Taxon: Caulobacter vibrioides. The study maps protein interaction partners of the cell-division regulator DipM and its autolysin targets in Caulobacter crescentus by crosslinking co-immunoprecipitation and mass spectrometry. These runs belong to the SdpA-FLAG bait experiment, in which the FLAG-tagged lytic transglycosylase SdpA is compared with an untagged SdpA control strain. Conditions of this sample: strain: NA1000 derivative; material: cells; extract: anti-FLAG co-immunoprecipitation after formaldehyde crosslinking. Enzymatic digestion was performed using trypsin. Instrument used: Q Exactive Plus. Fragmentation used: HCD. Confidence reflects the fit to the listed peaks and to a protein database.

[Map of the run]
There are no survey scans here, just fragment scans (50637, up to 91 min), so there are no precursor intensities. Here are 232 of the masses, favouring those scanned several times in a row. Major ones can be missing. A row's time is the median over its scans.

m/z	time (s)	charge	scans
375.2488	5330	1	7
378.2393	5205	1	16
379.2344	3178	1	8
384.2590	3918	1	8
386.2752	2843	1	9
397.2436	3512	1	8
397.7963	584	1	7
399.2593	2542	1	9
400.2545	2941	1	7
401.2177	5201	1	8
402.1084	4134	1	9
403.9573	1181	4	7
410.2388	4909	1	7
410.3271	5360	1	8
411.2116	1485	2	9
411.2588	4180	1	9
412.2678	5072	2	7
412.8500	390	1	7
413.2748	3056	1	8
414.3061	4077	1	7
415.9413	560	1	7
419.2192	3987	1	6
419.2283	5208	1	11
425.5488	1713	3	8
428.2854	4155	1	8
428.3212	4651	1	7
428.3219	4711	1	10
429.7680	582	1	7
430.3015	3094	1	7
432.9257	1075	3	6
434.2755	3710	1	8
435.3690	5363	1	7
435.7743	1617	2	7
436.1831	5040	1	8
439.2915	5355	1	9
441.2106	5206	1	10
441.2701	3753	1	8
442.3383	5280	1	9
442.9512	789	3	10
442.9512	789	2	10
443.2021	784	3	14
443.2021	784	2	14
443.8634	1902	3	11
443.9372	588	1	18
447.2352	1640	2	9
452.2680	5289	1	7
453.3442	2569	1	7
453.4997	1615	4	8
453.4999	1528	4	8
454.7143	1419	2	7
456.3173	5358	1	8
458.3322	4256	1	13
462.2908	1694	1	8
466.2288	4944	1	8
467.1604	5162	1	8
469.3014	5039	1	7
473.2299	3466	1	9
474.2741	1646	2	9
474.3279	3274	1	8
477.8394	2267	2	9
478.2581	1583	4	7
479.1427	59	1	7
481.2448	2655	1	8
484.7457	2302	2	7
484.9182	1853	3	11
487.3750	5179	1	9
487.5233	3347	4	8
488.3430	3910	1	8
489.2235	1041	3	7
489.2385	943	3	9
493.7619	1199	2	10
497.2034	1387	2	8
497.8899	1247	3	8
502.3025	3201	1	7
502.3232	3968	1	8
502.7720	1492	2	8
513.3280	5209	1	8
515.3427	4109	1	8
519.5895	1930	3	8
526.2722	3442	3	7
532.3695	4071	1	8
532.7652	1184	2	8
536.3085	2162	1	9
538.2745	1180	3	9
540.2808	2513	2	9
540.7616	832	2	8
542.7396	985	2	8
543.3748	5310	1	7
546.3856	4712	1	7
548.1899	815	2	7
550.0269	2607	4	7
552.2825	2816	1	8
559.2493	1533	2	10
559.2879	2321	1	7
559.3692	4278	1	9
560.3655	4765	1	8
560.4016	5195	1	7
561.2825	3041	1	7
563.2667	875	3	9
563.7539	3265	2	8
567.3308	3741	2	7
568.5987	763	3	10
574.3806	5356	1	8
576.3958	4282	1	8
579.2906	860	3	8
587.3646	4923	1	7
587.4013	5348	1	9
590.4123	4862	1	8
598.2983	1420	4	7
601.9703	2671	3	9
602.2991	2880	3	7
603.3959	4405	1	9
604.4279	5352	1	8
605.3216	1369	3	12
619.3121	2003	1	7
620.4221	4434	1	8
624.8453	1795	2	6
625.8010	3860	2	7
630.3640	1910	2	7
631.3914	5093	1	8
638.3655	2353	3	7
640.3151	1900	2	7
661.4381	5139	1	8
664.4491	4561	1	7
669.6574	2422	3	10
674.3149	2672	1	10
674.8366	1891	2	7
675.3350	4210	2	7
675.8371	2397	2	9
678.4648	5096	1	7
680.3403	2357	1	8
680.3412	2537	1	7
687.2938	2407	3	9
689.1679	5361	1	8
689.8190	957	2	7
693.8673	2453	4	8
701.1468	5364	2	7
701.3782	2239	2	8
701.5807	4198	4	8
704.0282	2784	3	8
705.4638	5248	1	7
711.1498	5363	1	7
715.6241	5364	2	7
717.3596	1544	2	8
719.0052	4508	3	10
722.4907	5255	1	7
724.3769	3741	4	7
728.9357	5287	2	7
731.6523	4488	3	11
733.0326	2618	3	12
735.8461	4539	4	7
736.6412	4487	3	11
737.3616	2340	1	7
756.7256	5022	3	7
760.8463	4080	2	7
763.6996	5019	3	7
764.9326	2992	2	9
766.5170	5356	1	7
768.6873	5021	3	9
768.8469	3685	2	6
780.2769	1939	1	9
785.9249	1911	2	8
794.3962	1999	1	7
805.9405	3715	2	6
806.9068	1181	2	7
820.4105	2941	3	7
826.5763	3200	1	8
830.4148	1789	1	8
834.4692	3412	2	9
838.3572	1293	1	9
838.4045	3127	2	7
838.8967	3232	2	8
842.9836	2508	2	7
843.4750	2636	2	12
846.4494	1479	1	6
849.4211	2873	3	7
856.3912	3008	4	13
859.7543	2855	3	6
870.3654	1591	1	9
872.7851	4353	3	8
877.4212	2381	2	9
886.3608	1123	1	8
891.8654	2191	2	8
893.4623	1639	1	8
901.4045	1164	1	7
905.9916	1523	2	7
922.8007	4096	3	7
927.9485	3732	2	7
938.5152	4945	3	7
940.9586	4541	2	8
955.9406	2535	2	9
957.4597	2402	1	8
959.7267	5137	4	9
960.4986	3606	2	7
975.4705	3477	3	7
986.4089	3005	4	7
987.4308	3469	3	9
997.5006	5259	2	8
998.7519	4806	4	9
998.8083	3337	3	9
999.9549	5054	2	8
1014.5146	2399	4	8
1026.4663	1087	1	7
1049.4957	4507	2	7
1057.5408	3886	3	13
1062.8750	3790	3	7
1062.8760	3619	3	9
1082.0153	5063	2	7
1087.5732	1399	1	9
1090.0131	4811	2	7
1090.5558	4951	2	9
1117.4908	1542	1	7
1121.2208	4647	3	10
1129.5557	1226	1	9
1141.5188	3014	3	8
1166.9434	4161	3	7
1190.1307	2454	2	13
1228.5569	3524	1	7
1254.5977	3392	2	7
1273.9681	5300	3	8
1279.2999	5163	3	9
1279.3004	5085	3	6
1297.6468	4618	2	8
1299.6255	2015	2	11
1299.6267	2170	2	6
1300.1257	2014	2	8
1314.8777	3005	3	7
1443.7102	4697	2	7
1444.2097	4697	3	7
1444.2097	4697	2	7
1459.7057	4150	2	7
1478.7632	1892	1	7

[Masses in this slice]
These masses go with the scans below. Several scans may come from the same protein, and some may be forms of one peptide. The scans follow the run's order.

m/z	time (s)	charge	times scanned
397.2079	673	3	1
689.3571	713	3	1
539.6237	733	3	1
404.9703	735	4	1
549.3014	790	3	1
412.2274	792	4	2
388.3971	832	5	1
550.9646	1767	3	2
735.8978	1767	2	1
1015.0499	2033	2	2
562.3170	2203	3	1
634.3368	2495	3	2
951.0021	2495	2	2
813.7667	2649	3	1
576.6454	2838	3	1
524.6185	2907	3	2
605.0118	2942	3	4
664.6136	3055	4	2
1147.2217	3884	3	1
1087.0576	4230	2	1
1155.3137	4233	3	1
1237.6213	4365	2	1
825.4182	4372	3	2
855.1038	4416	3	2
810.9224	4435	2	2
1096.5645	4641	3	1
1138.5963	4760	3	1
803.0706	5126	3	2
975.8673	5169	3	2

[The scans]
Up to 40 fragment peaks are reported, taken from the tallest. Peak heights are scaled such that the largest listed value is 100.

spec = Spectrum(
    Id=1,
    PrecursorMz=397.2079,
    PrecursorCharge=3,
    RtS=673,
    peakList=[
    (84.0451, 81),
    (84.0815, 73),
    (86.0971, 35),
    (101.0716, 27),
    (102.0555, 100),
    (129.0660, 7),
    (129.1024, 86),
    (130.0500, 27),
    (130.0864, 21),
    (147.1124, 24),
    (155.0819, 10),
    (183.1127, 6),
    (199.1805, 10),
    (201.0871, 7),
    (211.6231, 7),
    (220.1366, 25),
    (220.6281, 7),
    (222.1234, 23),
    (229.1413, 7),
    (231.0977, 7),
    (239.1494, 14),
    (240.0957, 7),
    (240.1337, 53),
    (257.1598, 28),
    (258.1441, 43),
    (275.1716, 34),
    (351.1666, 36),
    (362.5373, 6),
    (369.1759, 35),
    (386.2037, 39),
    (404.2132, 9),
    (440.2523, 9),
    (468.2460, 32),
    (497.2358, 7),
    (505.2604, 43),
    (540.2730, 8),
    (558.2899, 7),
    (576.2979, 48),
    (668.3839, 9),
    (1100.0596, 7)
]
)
Best match: QKEVEATEQK
P(correct): 0.99
From: OmpH-like outer membrane protein (CCNA_01991, A0A0H3C992)
Labelled peaks:
- 147.1124: y1+
- 275.1716: y2+
- 404.2132: y3+
- 505.2604: y4+
- 576.2979: y5+
- 257.1598: b2+
- 386.2037: b3+
- 129.1024: y1-H2O+
- 130.0864: y1-NH3+
- 258.1441: y2-NH3+
- 558.2899: y5-H2O+
- 239.1494: b2-H2O+
- 240.1337: b2-NH3+
- 369.1759: b3-NH3+
- 468.2460: b4-NH3+
- 101.0716: a1+
- 201.0871: internal EA
- 231.0977: internal TE
- 84.0451: Imm-E-H2O
- 84.0815: Imm-K-NH3
- 102.0555: Imm-E

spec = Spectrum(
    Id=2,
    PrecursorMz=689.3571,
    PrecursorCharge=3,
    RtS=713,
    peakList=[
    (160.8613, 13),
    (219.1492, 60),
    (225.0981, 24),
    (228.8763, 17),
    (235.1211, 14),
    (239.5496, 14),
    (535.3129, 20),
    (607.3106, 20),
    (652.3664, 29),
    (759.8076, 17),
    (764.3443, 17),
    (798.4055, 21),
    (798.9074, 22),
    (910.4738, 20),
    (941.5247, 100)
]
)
Best match: VFSHYEPHKGPIDQQRK
P(correct): 0.90
From: Large ribosomal subunit assembly factor BipA (bipA, A0A0H3C6J8)
Labelled peaks:
- 941.5247: y8+
- 535.3129: y9++
- 652.3664: y11++
- 798.4055: y13++
- 910.4738: y15++
- 219.1492: a2+
- 225.0981: internal SH
- 235.1211: internal PH
- 798.9074: y13++ isotope

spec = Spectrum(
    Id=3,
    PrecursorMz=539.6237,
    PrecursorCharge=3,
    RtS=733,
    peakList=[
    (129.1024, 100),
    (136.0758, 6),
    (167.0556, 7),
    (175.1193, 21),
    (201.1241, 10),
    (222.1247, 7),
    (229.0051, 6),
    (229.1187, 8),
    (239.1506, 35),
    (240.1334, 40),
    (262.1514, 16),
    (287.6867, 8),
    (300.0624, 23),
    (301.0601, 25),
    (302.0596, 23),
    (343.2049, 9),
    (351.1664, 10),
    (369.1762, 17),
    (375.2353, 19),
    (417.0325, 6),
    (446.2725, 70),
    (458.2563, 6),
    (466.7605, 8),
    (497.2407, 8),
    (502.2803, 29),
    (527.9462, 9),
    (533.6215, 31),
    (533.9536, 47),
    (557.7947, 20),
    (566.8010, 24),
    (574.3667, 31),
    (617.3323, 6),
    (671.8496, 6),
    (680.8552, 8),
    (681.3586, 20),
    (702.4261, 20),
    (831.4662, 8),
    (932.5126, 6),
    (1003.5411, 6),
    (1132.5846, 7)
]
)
Against scan 1, the neutral mass is about 427.25 Da heavier. Shifted by that mass: scan 1's y1+ to 574.3667 (y5+ here), y2+ to 702.4261 (y6+ here), y3+ to 831.4662 (y7+ here), y4+ to 932.5126 (y8+ here).
Best match: QKEVEATEQKALSR
P(correct): 0.99
From: OmpH-like outer membrane protein (CCNA_01991, A0A0H3C992)
Labelled peaks:
- 175.1193: y1+
- 262.1514: y2+
- 375.2353: y3+
- 446.2725: y4+
- 574.3667: y5+
- 287.6867: y5++
- 702.4261: y6+
- 831.4662: y7+
- 932.5126: y8+
- 466.7605: y8++
- 502.2803: y9++
- 1132.5846: y10+
- 566.8010: y10++
- 680.8552: y12++
- 343.2049: y6-NH3++
- 557.7947: y10-H2O++
- 671.8496: y12-H2O++
- 239.1506: b2-H2O+
- 240.1334: b2-NH3+
- 369.1762: b3-NH3+
- 533.6215: p-H2O+++
- 533.9536: p-NH3+++
- 201.1241: internal LS
- 229.1187: internal EV

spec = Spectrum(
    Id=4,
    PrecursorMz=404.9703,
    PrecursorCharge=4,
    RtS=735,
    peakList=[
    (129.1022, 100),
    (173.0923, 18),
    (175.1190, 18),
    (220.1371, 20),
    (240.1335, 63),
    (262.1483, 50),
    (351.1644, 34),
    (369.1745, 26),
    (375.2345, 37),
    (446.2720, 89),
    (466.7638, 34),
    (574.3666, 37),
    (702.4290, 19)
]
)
Same neutral mass as scan 3, at another charge and at about the same time. Recurring here: that scan's y1+, y2+, y3+, y4+, y5+, y6+ and y8++.
Best match: QKEVEATEQKALSR
P(correct): 0.99
From: OmpH-like outer membrane protein (CCNA_01991, A0A0H3C992)
Labelled peaks:
- 175.1190: y1+
- 262.1483: y2+
- 375.2345: y3+
- 446.2720: y4+
- 574.3666: y5+
- 702.4290: y6+
- 466.7638: y8++
- 240.1335: b2-NH3+
- 369.1745: b3-NH3+
- 173.0923: internal AT

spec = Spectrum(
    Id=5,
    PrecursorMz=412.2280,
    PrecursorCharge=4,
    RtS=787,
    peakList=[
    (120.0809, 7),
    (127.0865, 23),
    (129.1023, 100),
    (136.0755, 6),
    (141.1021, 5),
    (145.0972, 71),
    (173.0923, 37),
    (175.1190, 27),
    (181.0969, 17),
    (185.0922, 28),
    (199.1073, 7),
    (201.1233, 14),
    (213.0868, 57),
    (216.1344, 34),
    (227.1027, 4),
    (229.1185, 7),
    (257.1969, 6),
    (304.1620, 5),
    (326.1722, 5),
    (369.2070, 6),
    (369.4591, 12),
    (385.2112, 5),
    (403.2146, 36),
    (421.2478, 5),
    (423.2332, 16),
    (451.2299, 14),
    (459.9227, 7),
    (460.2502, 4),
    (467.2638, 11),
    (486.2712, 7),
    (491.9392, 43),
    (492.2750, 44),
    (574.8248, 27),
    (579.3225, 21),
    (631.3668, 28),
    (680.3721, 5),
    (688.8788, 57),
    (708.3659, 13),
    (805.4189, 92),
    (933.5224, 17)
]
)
Best match: ATPDLSKKPEKFER
P(correct): 0.99
From: Threonine synthase (CCNA_03510, A0A0H3CCG0)
Labelled peaks:
- 175.1190: y1+
- 304.1620: y2+
- 451.2299: y3+
- 579.3225: y4+
- 708.3659: y5+
- 805.4189: y6+
- 403.2146: y6++
- 933.5224: y7+
- 467.2638: y7++
- 574.8248: y9++
- 631.3668: y10++
- 688.8788: y11++
- 491.9392: y12+++
- 369.2070: y12++++
- 173.0923: b2+
- 421.2478: b8++
- 680.3721: y11-NH3++
- 145.0972: a2+
- 181.0969: internal TP-H2O
- 185.0922: internal PD-CO
- 199.1073: internal TP
- 201.1233: internal LS
- 213.0868: internal PD
- 216.1344: internal SK
- 227.1027: internal PE
- 229.1185: internal DL
- 257.1969: internal KK
- 326.1722: internal PDL
- 120.0809: Imm-F
- 492.2750: y12+++ isotope

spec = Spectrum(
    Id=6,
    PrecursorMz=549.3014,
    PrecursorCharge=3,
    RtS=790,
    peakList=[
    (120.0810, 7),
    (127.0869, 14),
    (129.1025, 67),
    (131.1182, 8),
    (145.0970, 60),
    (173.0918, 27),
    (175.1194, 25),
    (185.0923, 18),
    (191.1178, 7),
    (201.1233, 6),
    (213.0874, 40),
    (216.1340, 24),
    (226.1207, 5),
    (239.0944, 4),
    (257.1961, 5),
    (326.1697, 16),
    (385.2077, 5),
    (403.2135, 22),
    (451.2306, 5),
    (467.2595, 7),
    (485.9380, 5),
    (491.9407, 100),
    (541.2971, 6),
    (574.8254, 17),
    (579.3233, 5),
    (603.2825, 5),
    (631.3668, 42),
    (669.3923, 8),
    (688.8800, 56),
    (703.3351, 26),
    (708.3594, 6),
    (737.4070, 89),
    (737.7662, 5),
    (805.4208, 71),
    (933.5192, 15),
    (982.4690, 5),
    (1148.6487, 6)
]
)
The same neutral mass as scan 5, at another charge and at about the same time. Shared peaks include that scan's y6+, y6++, y7+, y7++, y9++, y10++, y11++ and y12+++.
Best match: ATPDLSKKPEKFER
P(correct): 0.99
From: Threonine synthase (CCNA_03510, A0A0H3CCG0)
Labelled peaks:
- 175.1194: y1+
- 451.2306: y3+
- 226.1207: y3++
- 579.3233: y4+
- 708.3594: y5+
- 805.4208: y6+
- 403.2135: y6++
- 933.5192: y7+
- 467.2595: y7++
- 1148.6487: y9+
- 574.8254: y9++
- 631.3668: y10++
- 688.8800: y11++
- 737.4070: y12++
- 491.9407: y12+++
- 173.0918: b2+
- 145.0970: a2+
- 185.0923: internal PD-CO
- 201.1233: internal LS
- 213.0874: internal PD
- 216.1340: internal SK
- 257.1961: internal KK
- 326.1697: internal PDL
- 541.2971: internal PDLSK
- 669.3923: internal PDLSKK
- 120.0810: Imm-F

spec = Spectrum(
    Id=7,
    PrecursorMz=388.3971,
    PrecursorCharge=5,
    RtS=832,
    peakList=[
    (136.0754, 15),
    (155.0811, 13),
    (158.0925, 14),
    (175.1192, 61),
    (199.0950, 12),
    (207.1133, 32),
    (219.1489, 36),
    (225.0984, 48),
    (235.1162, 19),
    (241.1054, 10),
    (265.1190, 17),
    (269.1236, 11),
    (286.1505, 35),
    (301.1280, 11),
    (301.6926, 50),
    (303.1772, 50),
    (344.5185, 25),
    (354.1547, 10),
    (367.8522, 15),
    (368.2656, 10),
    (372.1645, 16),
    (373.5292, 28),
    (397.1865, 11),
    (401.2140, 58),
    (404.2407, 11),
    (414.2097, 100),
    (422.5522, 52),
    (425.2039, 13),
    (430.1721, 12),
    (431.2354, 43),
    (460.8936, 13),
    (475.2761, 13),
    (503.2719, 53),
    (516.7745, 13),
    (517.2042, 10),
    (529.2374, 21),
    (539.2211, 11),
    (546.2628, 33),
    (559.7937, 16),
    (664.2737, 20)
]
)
Best match: VFSHYEPHKGPIDQQR
P(correct): 0.90
From: Large ribosomal subunit assembly factor BipA (bipA, A0A0H3C6J8)
Labelled peaks:
- 175.1192: y1+
- 303.1772: y2+
- 431.2354: y3+
- 546.2628: y4+
- 158.0925: y1-NH3+
- 286.1505: y2-NH3+
- 414.2097: y3-NH3+
- 529.2374: y4-NH3+
- 265.1190: y4-NH3++
- 219.1489: a2+
- 155.0811: internal GP
- 225.0984: internal SH
- 301.1280: internal HY
- 354.1547: internal FSH-H2O
- 372.1645: internal FSH
- 430.1721: internal HYE
- 517.2042: internal SHYE
- 136.0754: Imm-Y

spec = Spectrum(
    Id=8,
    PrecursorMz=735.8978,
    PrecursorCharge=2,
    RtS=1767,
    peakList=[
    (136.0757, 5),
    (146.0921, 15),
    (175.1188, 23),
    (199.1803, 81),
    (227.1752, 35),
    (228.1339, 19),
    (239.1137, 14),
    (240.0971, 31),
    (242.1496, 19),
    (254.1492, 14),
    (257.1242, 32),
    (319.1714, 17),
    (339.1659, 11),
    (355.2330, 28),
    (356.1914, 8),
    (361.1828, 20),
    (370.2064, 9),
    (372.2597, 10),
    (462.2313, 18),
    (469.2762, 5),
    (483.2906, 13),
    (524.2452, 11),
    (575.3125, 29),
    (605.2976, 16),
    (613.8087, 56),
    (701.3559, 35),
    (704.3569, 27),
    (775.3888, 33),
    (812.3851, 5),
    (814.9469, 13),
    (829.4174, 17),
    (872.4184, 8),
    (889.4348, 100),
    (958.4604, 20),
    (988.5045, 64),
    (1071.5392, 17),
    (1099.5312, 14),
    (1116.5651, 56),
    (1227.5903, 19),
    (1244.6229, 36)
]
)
Best match: IIQQVNAELTGER
P(correct): 0.99
From: OmpH-like outer membrane protein (CCNA_01991, A0A0H3C992)
Labelled peaks:
- 175.1188: y1+
- 361.1828: y3+
- 462.2313: y4+
- 575.3125: y5+
- 704.3569: y6+
- 775.3888: y7+
- 889.4348: y8+
- 988.5045: y9+
- 1116.5651: y10+
- 1244.6229: y11+
- 227.1752: b2+
- 355.2330: b3+
- 483.2906: b4+
- 872.4184: y8-NH3+
- 1099.5312: y10-NH3+
- 1227.5903: y11-NH3+
- 613.8087: y11-H2O++
- 199.1803: a2+
- 228.1339: internal QV
- 242.1496: internal IQ
- 257.1242: internal QQ
- 356.1914: internal QQV
- 370.2064: internal IQQ
- 469.2762: internal IQQV

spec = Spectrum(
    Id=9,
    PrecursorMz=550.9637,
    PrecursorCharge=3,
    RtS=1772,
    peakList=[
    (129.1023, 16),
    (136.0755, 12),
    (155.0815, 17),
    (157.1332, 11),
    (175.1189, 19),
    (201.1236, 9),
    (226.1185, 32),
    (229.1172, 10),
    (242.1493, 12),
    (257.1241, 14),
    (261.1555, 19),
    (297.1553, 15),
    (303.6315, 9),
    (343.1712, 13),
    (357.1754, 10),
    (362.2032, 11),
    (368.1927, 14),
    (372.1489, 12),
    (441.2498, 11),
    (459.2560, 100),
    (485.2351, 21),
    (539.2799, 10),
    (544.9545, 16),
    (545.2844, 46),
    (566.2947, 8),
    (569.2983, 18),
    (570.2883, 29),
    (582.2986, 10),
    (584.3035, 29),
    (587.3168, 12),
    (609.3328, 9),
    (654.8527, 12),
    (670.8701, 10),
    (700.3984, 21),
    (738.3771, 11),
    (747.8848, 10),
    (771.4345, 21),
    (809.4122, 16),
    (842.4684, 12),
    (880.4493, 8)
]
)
Best match: LDQQVPGAAALQPTNK
P(correct): 0.99
From: OmpH-like outer membrane protein (CCNA_01991, A0A0H3C992)
Labelled peaks:
- 261.1555: y2+
- 362.2032: y3+
- 459.2560: y4+
- 587.3168: y5+
- 700.3984: y6+
- 771.4345: y7+
- 842.4684: y8+
- 229.1172: b2+
- 357.1754: b3+
- 485.2351: b4+
- 584.3035: b5+
- 738.3771: b7+
- 809.4122: b8+
- 880.4493: b9+
- 129.1023: y1-H2O+
- 441.2498: y4-H2O+
- 569.2983: y5-H2O+
- 570.2883: y5-NH3+
- 566.2947: b5-H2O+
- 201.1236: a2+
- 545.2844: p-NH3+++
- 155.0815: internal PG
- 226.1185: internal QP
- 242.1493: internal LQ
- 257.1241: internal QQ
- 297.1553: internal PGAA
- 368.1927: internal PGAAA
- 372.1489: internal DQQ

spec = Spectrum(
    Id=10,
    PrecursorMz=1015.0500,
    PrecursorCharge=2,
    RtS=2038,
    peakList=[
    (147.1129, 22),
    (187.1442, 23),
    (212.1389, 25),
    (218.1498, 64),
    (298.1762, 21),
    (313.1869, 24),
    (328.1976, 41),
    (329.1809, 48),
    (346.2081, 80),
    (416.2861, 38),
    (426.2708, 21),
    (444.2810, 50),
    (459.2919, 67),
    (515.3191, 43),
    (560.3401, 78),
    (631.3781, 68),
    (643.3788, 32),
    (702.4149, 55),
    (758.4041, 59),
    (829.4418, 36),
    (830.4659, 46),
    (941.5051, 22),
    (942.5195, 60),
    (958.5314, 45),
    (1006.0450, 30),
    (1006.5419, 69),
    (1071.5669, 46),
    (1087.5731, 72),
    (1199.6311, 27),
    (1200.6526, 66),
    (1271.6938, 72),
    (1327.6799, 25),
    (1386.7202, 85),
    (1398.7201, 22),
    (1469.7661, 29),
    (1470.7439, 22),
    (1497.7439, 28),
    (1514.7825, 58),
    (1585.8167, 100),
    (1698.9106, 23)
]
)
Best match: KTTIAQDALEQQAATLQAK
P(correct): 0.99
From: OmpH-like outer membrane protein (CCNA_01991, A0A0H3C992)
Labelled peaks:
- 147.1129: y1+
- 218.1498: y2+
- 346.2081: y3+
- 459.2919: y4+
- 560.3401: y5+
- 631.3781: y6+
- 702.4149: y7+
- 830.4659: y8+
- 958.5314: y9+
- 1087.5731: y10+
- 1200.6526: y11+
- 1271.6938: y12+
- 1386.7202: y13+
- 1514.7825: y14+
- 1585.8167: y15+
- 1698.9106: y16+
- 444.2810: b4+
- 515.3191: b5+
- 643.3788: b6+
- 758.4041: b7+
- 829.4418: b8+
- 942.5195: b9+
- 1071.5669: b10+
- 1199.6311: b11+
- 1327.6799: b12+
- 1398.7201: b13+
- 1469.7661: b14+
- 328.1976: y3-H2O+
- 329.1809: y3-NH3+
- 941.5051: y9-NH3+
- 1497.7439: y14-NH3+
- 212.1389: b2-H2O+
- 313.1869: b3-H2O+
- 426.2708: b4-H2O+
- 416.2861: a4+
- 1006.0450: p-H2O++
- 1006.5419: p-NH3++

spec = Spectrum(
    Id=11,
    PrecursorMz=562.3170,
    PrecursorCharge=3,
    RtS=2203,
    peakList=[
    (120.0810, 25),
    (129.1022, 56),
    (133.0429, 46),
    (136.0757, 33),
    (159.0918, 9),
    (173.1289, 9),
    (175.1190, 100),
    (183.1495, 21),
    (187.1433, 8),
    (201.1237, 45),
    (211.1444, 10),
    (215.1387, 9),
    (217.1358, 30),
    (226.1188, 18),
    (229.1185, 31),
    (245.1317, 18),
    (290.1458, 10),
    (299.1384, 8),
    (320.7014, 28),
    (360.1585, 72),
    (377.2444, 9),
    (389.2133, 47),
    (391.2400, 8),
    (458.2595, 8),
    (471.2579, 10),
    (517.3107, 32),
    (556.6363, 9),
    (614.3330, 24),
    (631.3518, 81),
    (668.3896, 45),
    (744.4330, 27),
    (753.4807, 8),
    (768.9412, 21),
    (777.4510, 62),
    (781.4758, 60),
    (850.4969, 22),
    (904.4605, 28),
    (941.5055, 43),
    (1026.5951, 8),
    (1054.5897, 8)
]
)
Best match: MGLRPILC[Carbamidomethyl]INKVDR
P(correct): 0.99
From: Large ribosomal subunit assembly factor BipA (bipA, A0A0H3C6J8)
Labelled peaks:
- 175.1190: y1+
- 290.1458: y2+
- 389.2133: y3+
- 517.3107: y4+
- 631.3518: y5+
- 744.4330: y6+
- 904.4605: y7+
- 777.4510: y13++
- 458.2595: b4+
- 668.3896: b6+
- 781.4758: b7+
- 391.2400: b7++
- 941.5055: b8+
- 471.2579: b8++
- 1054.5897: b9+
- 614.3330: y5-NH3+
- 768.9412: y13-NH3++
- 753.4807: a7+
- 1026.5951: a9+
- 556.6363: p-NH3+++
- 183.1495: internal PI-CO
- 211.1444: internal PI
- 133.0429: Imm-C(cam)

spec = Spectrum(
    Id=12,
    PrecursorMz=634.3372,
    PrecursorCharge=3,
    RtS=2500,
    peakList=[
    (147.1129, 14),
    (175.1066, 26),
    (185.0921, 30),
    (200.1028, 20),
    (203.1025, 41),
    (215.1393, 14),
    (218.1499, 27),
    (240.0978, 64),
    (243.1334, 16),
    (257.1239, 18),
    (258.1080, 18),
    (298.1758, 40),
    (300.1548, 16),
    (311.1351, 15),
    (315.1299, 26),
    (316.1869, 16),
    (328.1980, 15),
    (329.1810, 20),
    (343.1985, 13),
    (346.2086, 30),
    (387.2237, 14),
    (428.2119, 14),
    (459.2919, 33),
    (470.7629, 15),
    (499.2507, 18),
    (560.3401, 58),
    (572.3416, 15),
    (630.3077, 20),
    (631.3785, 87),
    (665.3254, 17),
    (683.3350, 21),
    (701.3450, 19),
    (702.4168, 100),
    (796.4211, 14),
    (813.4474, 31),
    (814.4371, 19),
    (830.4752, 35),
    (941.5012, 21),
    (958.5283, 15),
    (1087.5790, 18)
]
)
Against scan 10, this peptide measures about 128.10 Da lighter. Shared peaks include scan 10's y3+, y4+, y5+, y6+, y7+, y8+, y9+ and y10+. Moved by the same mass: that scan's b4+ to 316.1869 (b3+ here), b5+ to 387.2237 (b4+ here), b7+ to 630.3077 (b6+ here), b8+ to 701.3450 (b7+ here), b9+ to 814.4371 (b8+ here).
Best match: TTIAQDALEQQAATLQAK
P(correct): 0.99
From: OmpH-like outer membrane protein (CCNA_01991, A0A0H3C992)
Labelled peaks:
- 147.1129: y1+
- 218.1499: y2+
- 346.2086: y3+
- 459.2919: y4+
- 560.3401: y5+
- 631.3785: y6+
- 702.4168: y7+
- 830.4752: y8+
- 958.5283: y9+
- 1087.5790: y10+
- 203.1025: b2+
- 316.1869: b3+
- 387.2237: b4+
- 630.3077: b6+
- 701.3450: b7+
- 814.4371: b8+
- 328.1980: y3-H2O+
- 329.1810: y3-NH3+
- 343.1985: y7-NH3++
- 813.4474: y8-NH3+
- 941.5012: y9-NH3+
- 470.7629: y9-H2O++
- 185.0921: b2-H2O+
- 298.1758: b3-H2O+
- 683.3350: b7-H2O+
- 796.4211: b8-H2O+
- 175.1066: a2+
- 200.1028: internal AQ
- 215.1393: internal TI
- 240.0978: internal EQ-H2O
- 243.1334: internal LE
- 257.1239: internal QQ
- 258.1080: internal EQ
- 300.1548: internal DAL
- 315.1299: internal AQD
- 428.2119: internal IAQD
- 499.2507: internal LEQQ

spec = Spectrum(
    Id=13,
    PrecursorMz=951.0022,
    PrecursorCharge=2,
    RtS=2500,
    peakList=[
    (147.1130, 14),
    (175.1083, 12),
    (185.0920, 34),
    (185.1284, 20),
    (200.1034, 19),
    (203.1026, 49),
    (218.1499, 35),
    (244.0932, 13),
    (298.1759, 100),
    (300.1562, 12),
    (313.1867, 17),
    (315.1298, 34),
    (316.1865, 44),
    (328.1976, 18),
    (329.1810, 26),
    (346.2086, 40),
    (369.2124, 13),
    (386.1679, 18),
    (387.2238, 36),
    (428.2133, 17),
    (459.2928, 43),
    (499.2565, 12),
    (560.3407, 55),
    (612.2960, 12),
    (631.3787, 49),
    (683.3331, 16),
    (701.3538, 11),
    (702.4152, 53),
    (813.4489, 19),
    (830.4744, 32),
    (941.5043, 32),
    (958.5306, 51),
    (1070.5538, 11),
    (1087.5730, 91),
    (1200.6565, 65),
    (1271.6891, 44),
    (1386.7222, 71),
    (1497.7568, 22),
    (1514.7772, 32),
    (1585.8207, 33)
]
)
The same neutral mass as scan 12, at another charge and at about the same time. Shared peaks include scan 12's y3+, y4+, y5+, y6+, y7+, y8+, y9+ and y10+.
Best match: TTIAQDALEQQAATLQAK
P(correct): 0.99
From: OmpH-like outer membrane protein (CCNA_01991, A0A0H3C992)
Labelled peaks:
- 147.1130: y1+
- 218.1499: y2+
- 346.2086: y3+
- 459.2928: y4+
- 560.3407: y5+
- 631.3787: y6+
- 702.4152: y7+
- 830.4744: y8+
- 958.5306: y9+
- 1087.5730: y10+
- 1200.6565: y11+
- 1271.6891: y12+
- 1386.7222: y13+
- 1514.7772: y14+
- 1585.8207: y15+
- 203.1026: b2+
- 316.1865: b3+
- 387.2238: b4+
- 328.1976: y3-H2O+
- 329.1810: y3-NH3+
- 813.4489: y8-NH3+
- 941.5043: y9-NH3+
- 1070.5538: y10-NH3+
- 1497.7568: y14-NH3+
- 185.0920: b2-H2O+
- 298.1759: b3-H2O+
- 369.2124: b4-H2O+
- 612.2960: b6-H2O+
- 683.3331: b7-H2O+
- 175.1083: a2+
- 185.1284: internal IA
- 200.1034: internal AQ
- 244.0932: internal QD
- 300.1562: internal DAL
- 313.1867: internal IAQ
- 315.1298: internal AQD
- 386.1679: internal EQQ
- 428.2133: internal IAQD

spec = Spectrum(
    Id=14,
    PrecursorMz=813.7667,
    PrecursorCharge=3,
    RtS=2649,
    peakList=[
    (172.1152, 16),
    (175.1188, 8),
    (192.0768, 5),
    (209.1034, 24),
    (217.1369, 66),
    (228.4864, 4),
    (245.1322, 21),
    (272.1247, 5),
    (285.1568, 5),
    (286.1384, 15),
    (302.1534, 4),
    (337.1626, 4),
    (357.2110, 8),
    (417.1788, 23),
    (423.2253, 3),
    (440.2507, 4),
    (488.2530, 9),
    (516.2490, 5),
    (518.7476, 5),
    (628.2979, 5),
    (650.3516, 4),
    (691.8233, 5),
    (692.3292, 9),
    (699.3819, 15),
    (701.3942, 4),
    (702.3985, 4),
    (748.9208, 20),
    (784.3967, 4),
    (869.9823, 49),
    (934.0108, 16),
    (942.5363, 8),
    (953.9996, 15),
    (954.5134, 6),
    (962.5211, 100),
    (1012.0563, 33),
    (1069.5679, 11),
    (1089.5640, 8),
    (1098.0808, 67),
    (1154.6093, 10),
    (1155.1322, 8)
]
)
Best match: MLGDVGQIEVVQANVRNPSSVAR
P(correct): 0.90
From: NADH-ubiquinone oxidoreductase subunit (CCNA_03718, A0A0H3CCA7)
Labelled peaks:
- 175.1188: y1+
- 699.3819: y13++
- 748.9208: y14++
- 869.9823: y16++
- 934.0108: y17++
- 962.5211: y18++
- 1012.0563: y19++
- 1069.5679: y20++
- 1098.0808: y21++
- 245.1322: b2+
- 302.1534: b3+
- 417.1788: b4+
- 516.2490: b5+
- 953.9996: y18-NH3++
- 1089.5640: y21-NH3++
- 217.1369: a2+
- 488.2530: a5+
- 272.1247: internal GDV
- 285.1568: internal VGQ
- 286.1384: internal LGD

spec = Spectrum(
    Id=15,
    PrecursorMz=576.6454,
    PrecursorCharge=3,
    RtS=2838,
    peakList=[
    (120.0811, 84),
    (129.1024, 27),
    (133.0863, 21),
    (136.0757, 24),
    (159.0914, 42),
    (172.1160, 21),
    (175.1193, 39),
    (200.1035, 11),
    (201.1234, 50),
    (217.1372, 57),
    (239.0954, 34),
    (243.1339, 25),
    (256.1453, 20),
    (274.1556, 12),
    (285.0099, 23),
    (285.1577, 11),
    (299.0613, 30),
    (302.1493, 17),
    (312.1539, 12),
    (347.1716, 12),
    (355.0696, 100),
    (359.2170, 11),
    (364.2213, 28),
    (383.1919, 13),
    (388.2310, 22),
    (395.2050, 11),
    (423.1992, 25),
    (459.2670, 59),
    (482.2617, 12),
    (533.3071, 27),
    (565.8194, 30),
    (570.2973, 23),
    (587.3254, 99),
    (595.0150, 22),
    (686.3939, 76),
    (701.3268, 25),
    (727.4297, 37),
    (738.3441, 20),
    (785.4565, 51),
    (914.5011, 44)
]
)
Best match: MLGDVGQIEVVQANVR
P(correct): 0.90
From: NADH-ubiquinone oxidoreductase subunit (CCNA_03718, A0A0H3CCA7)
Labelled peaks:
- 175.1193: y1+
- 388.2310: y3+
- 459.2670: y4+
- 587.3254: y5+
- 686.3939: y6+
- 785.4565: y7+
- 914.5011: y8+
- 302.1493: b3+
- 701.3268: b7+
- 570.2973: y5-NH3+
- 217.1372: a2+
- 274.1556: a3+
- 200.1035: internal QA
- 243.1339: internal IE
- 285.1577: internal VGQ

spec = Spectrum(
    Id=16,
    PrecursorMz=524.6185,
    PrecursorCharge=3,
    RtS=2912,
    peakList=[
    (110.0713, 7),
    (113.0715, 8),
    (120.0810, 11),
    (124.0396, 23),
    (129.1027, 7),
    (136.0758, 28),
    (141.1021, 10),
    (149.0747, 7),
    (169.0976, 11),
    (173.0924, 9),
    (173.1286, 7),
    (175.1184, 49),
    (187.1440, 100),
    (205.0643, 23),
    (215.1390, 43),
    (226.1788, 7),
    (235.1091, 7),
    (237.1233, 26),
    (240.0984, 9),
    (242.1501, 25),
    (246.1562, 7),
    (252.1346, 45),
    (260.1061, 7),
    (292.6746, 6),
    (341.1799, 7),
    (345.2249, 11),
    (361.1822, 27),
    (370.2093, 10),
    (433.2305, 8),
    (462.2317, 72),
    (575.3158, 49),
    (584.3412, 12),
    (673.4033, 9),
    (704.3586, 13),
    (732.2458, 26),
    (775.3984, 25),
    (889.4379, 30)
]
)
Compared with scan 8, the neutral mass is about 101.05 Da heavier. Recurring here: that scan's y1+, y3+, y4+, y5+, y6+, y7+ and y8+. Shifted by that mass: that scan's b4+ to 584.3412 (b5+ here).
Best match: TIIQQVNAELTGER
P(correct): 0.99
From: OmpH-like outer membrane protein (CCNA_01991, A0A0H3C992)
Labelled peaks:
- 175.1184: y1+
- 361.1822: y3+
- 462.2317: y4+
- 575.3158: y5+
- 704.3586: y6+
- 775.3984: y7+
- 889.4379: y8+
- 215.1390: b2+
- 584.3412: b5+
- 187.1440: a2+
- 242.1501: internal IQ
- 370.2093: internal IQQ

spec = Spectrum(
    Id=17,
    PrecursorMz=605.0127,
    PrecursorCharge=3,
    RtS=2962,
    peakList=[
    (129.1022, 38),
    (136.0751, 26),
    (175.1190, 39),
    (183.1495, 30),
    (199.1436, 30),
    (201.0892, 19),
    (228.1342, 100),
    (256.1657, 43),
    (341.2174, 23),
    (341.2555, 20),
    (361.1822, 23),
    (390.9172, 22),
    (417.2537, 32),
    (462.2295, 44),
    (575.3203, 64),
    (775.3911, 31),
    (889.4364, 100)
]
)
Relative to scan 16, this peptide measures about 241.18 Da heavier. Recurring here: that scan's y1+, y3+, y4+, y7+ and y8+.
Best match: LKTIIQQVNAELTGER
P(correct): 0.90
From: OmpH-like outer membrane protein (CCNA_01991, A0A0H3C992)
Labelled peaks:
- 175.1190: y1+
- 361.1822: y3+
- 462.2295: y4+
- 775.3911: y7+
- 889.4364: y8+
- 228.1342: internal QV

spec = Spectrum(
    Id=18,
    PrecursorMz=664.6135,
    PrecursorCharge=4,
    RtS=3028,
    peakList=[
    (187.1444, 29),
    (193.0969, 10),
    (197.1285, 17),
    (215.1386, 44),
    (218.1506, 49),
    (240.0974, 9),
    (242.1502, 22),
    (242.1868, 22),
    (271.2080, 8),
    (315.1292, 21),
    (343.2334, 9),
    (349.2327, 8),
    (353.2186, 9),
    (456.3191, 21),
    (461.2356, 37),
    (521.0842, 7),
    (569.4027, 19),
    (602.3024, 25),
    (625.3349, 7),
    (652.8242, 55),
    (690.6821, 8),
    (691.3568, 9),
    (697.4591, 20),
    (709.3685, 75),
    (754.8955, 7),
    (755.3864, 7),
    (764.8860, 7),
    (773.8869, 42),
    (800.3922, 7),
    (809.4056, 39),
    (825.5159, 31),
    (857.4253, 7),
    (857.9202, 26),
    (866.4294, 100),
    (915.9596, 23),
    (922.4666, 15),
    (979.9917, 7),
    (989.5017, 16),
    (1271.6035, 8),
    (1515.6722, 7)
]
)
Best match: LKTIIQQVNAELTGERTALDNEAK
P(correct): 0.99
From: OmpH-like outer membrane protein (CCNA_01991, A0A0H3C992)
Labelled peaks:
- 218.1506: y2+
- 461.2356: y4+
- 602.3024: y11++
- 652.8242: y12++
- 709.3685: y13++
- 773.8869: y14++
- 809.4056: y15++
- 866.4294: y16++
- 915.9596: y17++
- 979.9917: y18++
- 242.1868: b2+
- 343.2334: b3+
- 456.3191: b4+
- 569.4027: b5+
- 697.4591: b6+
- 349.2327: b6++
- 825.5159: b7+
- 764.8860: y14-H2O++
- 800.3922: y15-H2O++
- 857.4253: y16-H2O++
- 857.9202: y16-NH3++
- 187.1444: internal TI-CO
- 197.1285: internal TI-H2O
- 215.1386: internal TI
- 242.1502: internal IQ
- 315.1292: internal NAE

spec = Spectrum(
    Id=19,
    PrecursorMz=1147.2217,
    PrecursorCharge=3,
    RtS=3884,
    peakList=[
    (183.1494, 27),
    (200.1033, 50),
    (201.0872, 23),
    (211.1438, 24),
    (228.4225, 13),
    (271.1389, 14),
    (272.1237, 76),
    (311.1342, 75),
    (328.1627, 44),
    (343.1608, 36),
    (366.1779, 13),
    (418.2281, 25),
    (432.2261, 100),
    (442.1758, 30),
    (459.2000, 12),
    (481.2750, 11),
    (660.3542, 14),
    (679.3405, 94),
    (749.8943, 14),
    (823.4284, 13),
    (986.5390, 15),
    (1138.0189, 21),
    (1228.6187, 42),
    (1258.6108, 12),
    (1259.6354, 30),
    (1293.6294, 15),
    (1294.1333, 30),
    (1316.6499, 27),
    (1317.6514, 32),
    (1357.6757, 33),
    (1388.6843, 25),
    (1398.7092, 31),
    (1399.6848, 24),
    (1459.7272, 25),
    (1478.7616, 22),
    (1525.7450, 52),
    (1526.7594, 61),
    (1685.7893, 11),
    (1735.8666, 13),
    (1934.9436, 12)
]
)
Best match: none found

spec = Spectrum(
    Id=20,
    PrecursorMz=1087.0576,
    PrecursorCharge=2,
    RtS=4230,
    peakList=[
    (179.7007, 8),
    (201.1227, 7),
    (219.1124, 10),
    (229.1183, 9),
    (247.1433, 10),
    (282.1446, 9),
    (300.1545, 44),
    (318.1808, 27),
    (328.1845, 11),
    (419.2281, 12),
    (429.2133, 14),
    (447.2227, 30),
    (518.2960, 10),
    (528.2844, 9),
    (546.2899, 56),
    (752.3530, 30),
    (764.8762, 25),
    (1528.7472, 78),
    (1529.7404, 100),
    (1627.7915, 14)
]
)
Best match: EVAFVVPTGNFGDAYAAFVAK
P(correct): 0.90
From: Threonine synthase (CCNA_03510, A0A0H3CCG0)
Labelled peaks:
- 1528.7472: y15+
- 764.8762: y15++
- 1627.7915: y16+
- 229.1183: b2+
- 300.1545: b3+
- 447.2227: b4+
- 546.2899: b5+
- 518.2960: y5-NH3+
- 282.1446: b3-H2O+
- 429.2133: b4-H2O+
- 528.2844: b5-H2O+
- 201.1227: a2+
- 419.2281: a4+
- 219.1124: internal AF
- 247.1433: internal FV
- 318.1808: internal VAF
- 1529.7404: y15+ isotope

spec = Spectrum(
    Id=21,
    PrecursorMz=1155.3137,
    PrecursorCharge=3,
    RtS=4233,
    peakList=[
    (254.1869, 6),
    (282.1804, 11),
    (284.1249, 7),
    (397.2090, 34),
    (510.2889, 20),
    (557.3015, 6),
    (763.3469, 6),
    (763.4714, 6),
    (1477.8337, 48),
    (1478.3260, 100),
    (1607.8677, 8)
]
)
Best match: IDPAIPVVVLSTAHPAKFPEAVQAATGLLPSTPR
P(correct): 0.60
From: Threonine synthase (CCNA_03510, A0A0H3CCG0), if the peptide is right
Labelled peaks:
- 557.3015: y5+
- 1607.8677: y16+
- 1477.8337: y29++
- 397.2090: b4+
- 510.2889: b5+
- 282.1804: internal PAI
- 284.1249: internal DPA
- 1478.3260: y29++ isotope

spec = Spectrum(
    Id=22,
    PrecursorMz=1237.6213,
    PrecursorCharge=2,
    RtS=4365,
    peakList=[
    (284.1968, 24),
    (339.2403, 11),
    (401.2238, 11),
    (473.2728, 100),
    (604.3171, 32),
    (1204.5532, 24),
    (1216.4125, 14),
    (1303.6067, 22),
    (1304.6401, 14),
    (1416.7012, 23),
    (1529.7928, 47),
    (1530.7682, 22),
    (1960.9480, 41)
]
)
Best match: ILGMVDGC[Carbamidomethyl]VLLVDAEEGVMPQTK
P(correct): 0.90
From: Large ribosomal subunit assembly factor BipA (bipA, A0A0H3C6J8)
Labelled peaks:
- 473.2728: y4+
- 604.3171: y5+
- 1204.5532: y11+
- 1303.6067: y12+
- 1416.7012: y13+
- 1529.7928: y14+
- 1960.9480: y18+
- 284.1968: b3+
- 401.2238: internal LGMV

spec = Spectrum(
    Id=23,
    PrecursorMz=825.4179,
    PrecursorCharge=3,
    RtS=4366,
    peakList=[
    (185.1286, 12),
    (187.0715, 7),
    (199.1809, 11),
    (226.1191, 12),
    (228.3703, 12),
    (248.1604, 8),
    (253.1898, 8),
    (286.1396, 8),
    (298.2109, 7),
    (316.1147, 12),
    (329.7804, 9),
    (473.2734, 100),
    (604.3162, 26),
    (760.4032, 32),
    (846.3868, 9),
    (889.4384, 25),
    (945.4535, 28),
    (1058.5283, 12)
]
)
Best match: ILGMVDGC[Carbamidomethyl]VLLVDAEEGVMPQTK
P(correct): 0.90
From: Large ribosomal subunit assembly factor BipA (bipA, A0A0H3C6J8)
Labelled peaks:
- 248.1604: y2+
- 473.2734: y4+
- 604.3162: y5+
- 760.4032: y7+
- 889.4384: y8+
- 846.3868: b8+
- 945.4535: b9+
- 1058.5283: b10+
- 199.1809: a2+
- 187.0715: internal DA
- 226.1191: internal PQ
- 286.1396: internal VDA
- 316.1147: internal DAE

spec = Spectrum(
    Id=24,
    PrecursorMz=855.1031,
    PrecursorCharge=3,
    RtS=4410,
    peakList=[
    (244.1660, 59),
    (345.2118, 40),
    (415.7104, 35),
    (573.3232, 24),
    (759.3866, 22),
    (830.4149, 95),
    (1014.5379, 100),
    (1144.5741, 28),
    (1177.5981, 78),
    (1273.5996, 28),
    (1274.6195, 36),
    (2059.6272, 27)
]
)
Best match: RMTLEQAIAYIEDDELVEVTPK
P(correct): 0.90
From: Large ribosomal subunit assembly factor BipA (bipA, A0A0H3C6J8)
Labelled peaks:
- 244.1660: y2+
- 345.2118: y3+
- 573.3232: y5+
- 1144.5741: y10+
- 1273.5996: y11+
- 759.3866: b6+
- 830.4149: b7+
- 415.7104: b7++
- 1014.5379: b9+
- 1177.5981: b10+

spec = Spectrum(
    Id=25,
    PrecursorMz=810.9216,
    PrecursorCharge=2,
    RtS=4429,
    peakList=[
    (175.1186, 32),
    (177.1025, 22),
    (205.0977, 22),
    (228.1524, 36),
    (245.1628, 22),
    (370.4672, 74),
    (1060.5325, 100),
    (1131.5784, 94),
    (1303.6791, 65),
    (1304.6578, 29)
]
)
Best match: GFITAAADDLITWAR
P(correct): 0.90
From: NADH-quinone oxidoreductase subunit B (nuoB, B8GWV5)
Labelled peaks:
- 175.1186: y1+
- 1060.5325: y9+
- 1131.5784: y10+
- 1303.6791: y12+
- 205.0977: b2+
- 177.1025: a2+

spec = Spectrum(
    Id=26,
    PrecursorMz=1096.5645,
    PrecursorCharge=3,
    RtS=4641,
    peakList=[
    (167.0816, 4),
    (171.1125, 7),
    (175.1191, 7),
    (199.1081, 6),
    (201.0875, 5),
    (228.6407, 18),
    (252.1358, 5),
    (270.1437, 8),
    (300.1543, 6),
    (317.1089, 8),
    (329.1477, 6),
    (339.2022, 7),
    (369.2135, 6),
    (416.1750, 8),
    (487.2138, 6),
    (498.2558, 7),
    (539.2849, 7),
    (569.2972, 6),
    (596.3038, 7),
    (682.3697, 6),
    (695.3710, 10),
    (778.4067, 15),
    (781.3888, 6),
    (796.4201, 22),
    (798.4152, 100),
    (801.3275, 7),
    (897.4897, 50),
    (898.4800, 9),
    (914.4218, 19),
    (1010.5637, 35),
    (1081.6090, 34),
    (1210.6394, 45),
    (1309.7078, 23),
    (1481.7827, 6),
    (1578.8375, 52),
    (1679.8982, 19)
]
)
Best match: SDNVAEQGLPGLAEAGVTPTAVEAIVPSYLYR
P(correct): 0.90
From: NADH-ubiquinone oxidoreductase subunit (CCNA_03718, A0A0H3CCA7)
Labelled peaks:
- 175.1191: y1+
- 798.4152: y6+
- 897.4897: y7+
- 1010.5637: y8+
- 1081.6090: y9+
- 1210.6394: y10+
- 1309.7078: y11+
- 1481.7827: y13+
- 1578.8375: y14+
- 1679.8982: y15+
- 317.1089: b3+
- 416.1750: b4+
- 487.2138: b5+
- 801.3275: b8+
- 914.4218: b9+
- 781.3888: y6-NH3+
- 682.3697: y12-NH3++
- 171.1125: internal VA
- 199.1081: internal TP
- 201.0875: internal AE
- 252.1358: internal PTA-H2O
- 270.1437: internal PTA
- 300.1543: internal VAE
- 329.1477: internal DNV
- 339.2022: internal PGLA
- 369.2135: internal PTAV
- 498.2558: internal PTAVE
- 539.2849: internal PGLAEA

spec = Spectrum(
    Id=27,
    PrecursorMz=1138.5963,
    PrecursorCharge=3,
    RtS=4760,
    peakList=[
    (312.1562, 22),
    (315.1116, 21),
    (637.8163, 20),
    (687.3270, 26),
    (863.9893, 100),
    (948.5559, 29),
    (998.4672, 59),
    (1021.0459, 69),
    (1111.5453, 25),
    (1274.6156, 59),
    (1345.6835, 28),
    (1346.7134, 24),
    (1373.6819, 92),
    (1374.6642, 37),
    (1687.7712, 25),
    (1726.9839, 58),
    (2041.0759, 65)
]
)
Best match: GC[Carbamidomethyl]DRVVPVDIYVPGC[Carbamidomethyl]PPTAEALVYGVLQLQK
P(correct): 0.60
From: NADH-quinone oxidoreductase subunit B (nuoB, B8GWV5), if the peptide is right
Labelled peaks:
- 948.5559: y8+
- 1726.9839: y16+
- 863.9893: y16++
- 2041.0759: y19+
- 1021.0459: y19++
- 687.3270: b6+
- 998.4672: b9+
- 1111.5453: b10+
- 1274.6156: b11+
- 637.8163: b11++
- 1373.6819: b12+
- 1687.7712: b15+
- 1345.6835: a12+
- 312.1562: internal PVD
- 315.1116: internal PGC[Carbamidomethyl]

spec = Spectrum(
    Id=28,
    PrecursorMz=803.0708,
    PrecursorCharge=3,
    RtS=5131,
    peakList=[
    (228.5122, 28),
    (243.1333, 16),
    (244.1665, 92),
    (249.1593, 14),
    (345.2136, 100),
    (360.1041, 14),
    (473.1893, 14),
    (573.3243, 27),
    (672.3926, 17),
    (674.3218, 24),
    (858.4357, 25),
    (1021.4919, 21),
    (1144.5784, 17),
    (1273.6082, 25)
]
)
Compared with scan 24, the neutral mass is about 156.10 Da lighter. Shared peaks include that scan's y2+, y3+, y5+, y10+ and y11+. Moved by the same mass: scan 24's b7+ to 674.3218 (b6+ here), b9+ to 858.4357 (b8+ here), b10+ to 1021.4919 (b9+ here).
Best match: MTLEQAIAYIEDDELVEVTPK
P(correct): 0.90
From: Large ribosomal subunit assembly factor BipA (bipA, A0A0H3C6J8)
Labelled peaks:
- 244.1665: y2+
- 345.2136: y3+
- 573.3243: y5+
- 672.3926: y6+
- 1144.5784: y10+
- 1273.6082: y11+
- 674.3218: b6+
- 858.4357: b8+
- 1021.4919: b9+
- 243.1333: internal LE
- 360.1041: internal EDD
- 473.1893: internal IEDD

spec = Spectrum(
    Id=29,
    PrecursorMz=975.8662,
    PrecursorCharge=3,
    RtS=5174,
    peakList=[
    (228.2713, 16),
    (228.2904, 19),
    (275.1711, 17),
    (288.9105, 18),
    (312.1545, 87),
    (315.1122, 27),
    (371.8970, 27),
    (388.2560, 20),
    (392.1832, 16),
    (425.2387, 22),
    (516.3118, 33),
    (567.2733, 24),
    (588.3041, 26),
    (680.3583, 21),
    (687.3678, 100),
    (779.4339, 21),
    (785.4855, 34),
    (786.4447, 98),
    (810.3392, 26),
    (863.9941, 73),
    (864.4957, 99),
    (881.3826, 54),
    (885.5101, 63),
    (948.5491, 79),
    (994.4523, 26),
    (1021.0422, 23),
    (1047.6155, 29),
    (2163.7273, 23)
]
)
Best match: VVPVDIYVPGC[Carbamidomethyl]PPTAEALVYGVLQLQK
P(correct): 0.90
From: NADH-quinone oxidoreductase subunit B (nuoB, B8GWV5)
Labelled peaks:
- 275.1711: y2+
- 388.2560: y3+
- 516.3118: y4+
- 785.4855: y7+
- 948.5491: y8+
- 1047.6155: y9+
- 863.9941: y16++
- 1021.0422: y19++
- 786.4447: b7+
- 885.5101: b8+
- 312.1545: internal PVD
- 315.1122: internal PGC[Carbamidomethyl]
- 392.1832: internal DIY
- 425.2387: internal PVDI
- 567.2733: internal PPTAEA
- 588.3041: internal PVDIY
- 687.3678: internal PVDIYV
- 864.4957: y16++ isotope

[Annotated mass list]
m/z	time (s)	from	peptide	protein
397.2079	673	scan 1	QKEVEATEQK	OmpH-like outer membrane protein (A0A0H3C992)
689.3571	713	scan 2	VFSHYEPHKGPIDQQRK	bipA
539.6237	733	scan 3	QKEVEATEQKALSR	OmpH-like outer membrane protein (A0A0H3C992)
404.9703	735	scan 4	QKEVEATEQKALSR	OmpH-like outer membrane protein (A0A0H3C992)
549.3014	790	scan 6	ATPDLSKKPEKFER	Threonine synthase (A0A0H3CCG0)
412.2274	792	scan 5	ATPDLSKKPEKFER	Threonine synthase (A0A0H3CCG0)
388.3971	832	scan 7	VFSHYEPHKGPIDQQR	bipA
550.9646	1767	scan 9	LDQQVPGAAALQPTNK	OmpH-like outer membrane protein (A0A0H3C992)
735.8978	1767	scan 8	IIQQVNAELTGER	OmpH-like outer membrane protein (A0A0H3C992)
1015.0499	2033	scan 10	KTTIAQDALEQQAATLQAK	OmpH-like outer membrane protein (A0A0H3C992)
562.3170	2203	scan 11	MGLRPILC[Carbamidomethyl]INKVDR	bipA
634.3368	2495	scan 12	TTIAQDALEQQAATLQAK	OmpH-like outer membrane protein (A0A0H3C992)
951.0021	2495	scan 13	TTIAQDALEQQAATLQAK	OmpH-like outer membrane protein (A0A0H3C992)
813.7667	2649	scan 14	MLGDVGQIEVVQANVRNPSSVAR	NADH-ubiquinone oxidoreductase subunit (A0A0H3CCA7)
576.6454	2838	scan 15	MLGDVGQIEVVQANVR	NADH-ubiquinone oxidoreductase subunit (A0A0H3CCA7)
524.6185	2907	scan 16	TIIQQVNAELTGER	OmpH-like outer membrane protein (A0A0H3C992)
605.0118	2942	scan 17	LKTIIQQVNAELTGER	OmpH-like outer membrane protein (A0A0H3C992)
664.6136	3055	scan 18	LKTIIQQVNAELTGERTALDNEAK	OmpH-like outer membrane protein (A0A0H3C992)
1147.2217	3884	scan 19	unknown	-
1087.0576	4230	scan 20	EVAFVVPTGNFGDAYAAFVAK	Threonine synthase (A0A0H3CCG0)
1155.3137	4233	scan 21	IDPAIPVVVLSTAHPAKFPEAVQAATGLLPSTPR (uncertain)	Threonine synthase (A0A0H3CCG0), if the peptide is right
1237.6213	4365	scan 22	ILGMVDGC[Carbamidomethyl]VLLVDAEEGVMPQTK	bipA
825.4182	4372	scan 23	ILGMVDGC[Carbamidomethyl]VLLVDAEEGVMPQTK	bipA
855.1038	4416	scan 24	RMTLEQAIAYIEDDELVEVTPK	bipA
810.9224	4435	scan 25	GFITAAADDLITWAR	nuoB
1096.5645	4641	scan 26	SDNVAEQGLPGLAEAGVTPTAVEAIVPSYLYR	NADH-ubiquinone oxidoreductase subunit (A0A0H3CCA7)
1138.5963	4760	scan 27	GC[Carbamidomethyl]DRVVPVDIYVPGC[Carbamidomethyl]PPTAEALVYGVLQLQK (uncertain)	nuoB, if the peptide is right
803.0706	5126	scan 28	MTLEQAIAYIEDDELVEVTPK	bipA
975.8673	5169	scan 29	VVPVDIYVPGC[Carbamidomethyl]PPTAEALVYGVLQLQK	nuoB

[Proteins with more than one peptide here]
- Scans 1, 3, 4, 8, 9, 10, 12, 13, 16, 17 and 18: 9 peptides of OmpH-like outer membrane protein (CCNA_01991, A0A0H3C992). These scans cover residues 67-90, 96-114, 126-139 and 197-212 of its 212 residues.
- Scans 2, 7, 11, 22, 23, 24 and 28: 6 peptides of Large ribosomal subunit assembly factor BipA (bipA, A0A0H3C6J8). These scans cover residues 90-112, 121-134, 475-491 and 568-589 of its 610 residues.
- Scans 5, 6 and 20: 2 peptides of Threonine synthase (CCNA_03510, A0A0H3CCG0). These scans cover residues 247-267 and 433-446 of its 465 residues. Scan 21 may belong here too.
- Scans 14, 15 and 26: 3 peptides of NADH-ubiquinone oxidoreductase subunit (CCNA_03718, A0A0H3CCA7). These scans cover residues 44-66 and 273-304 of its 319 residues.
- Scans 25 and 29: 2 peptides of NADH-quinone oxidoreductase subunit B (nuoB, B8GWV5). These scans cover residues 52-66 and 164-190 of its 200 residues. Scan 27 may belong here too.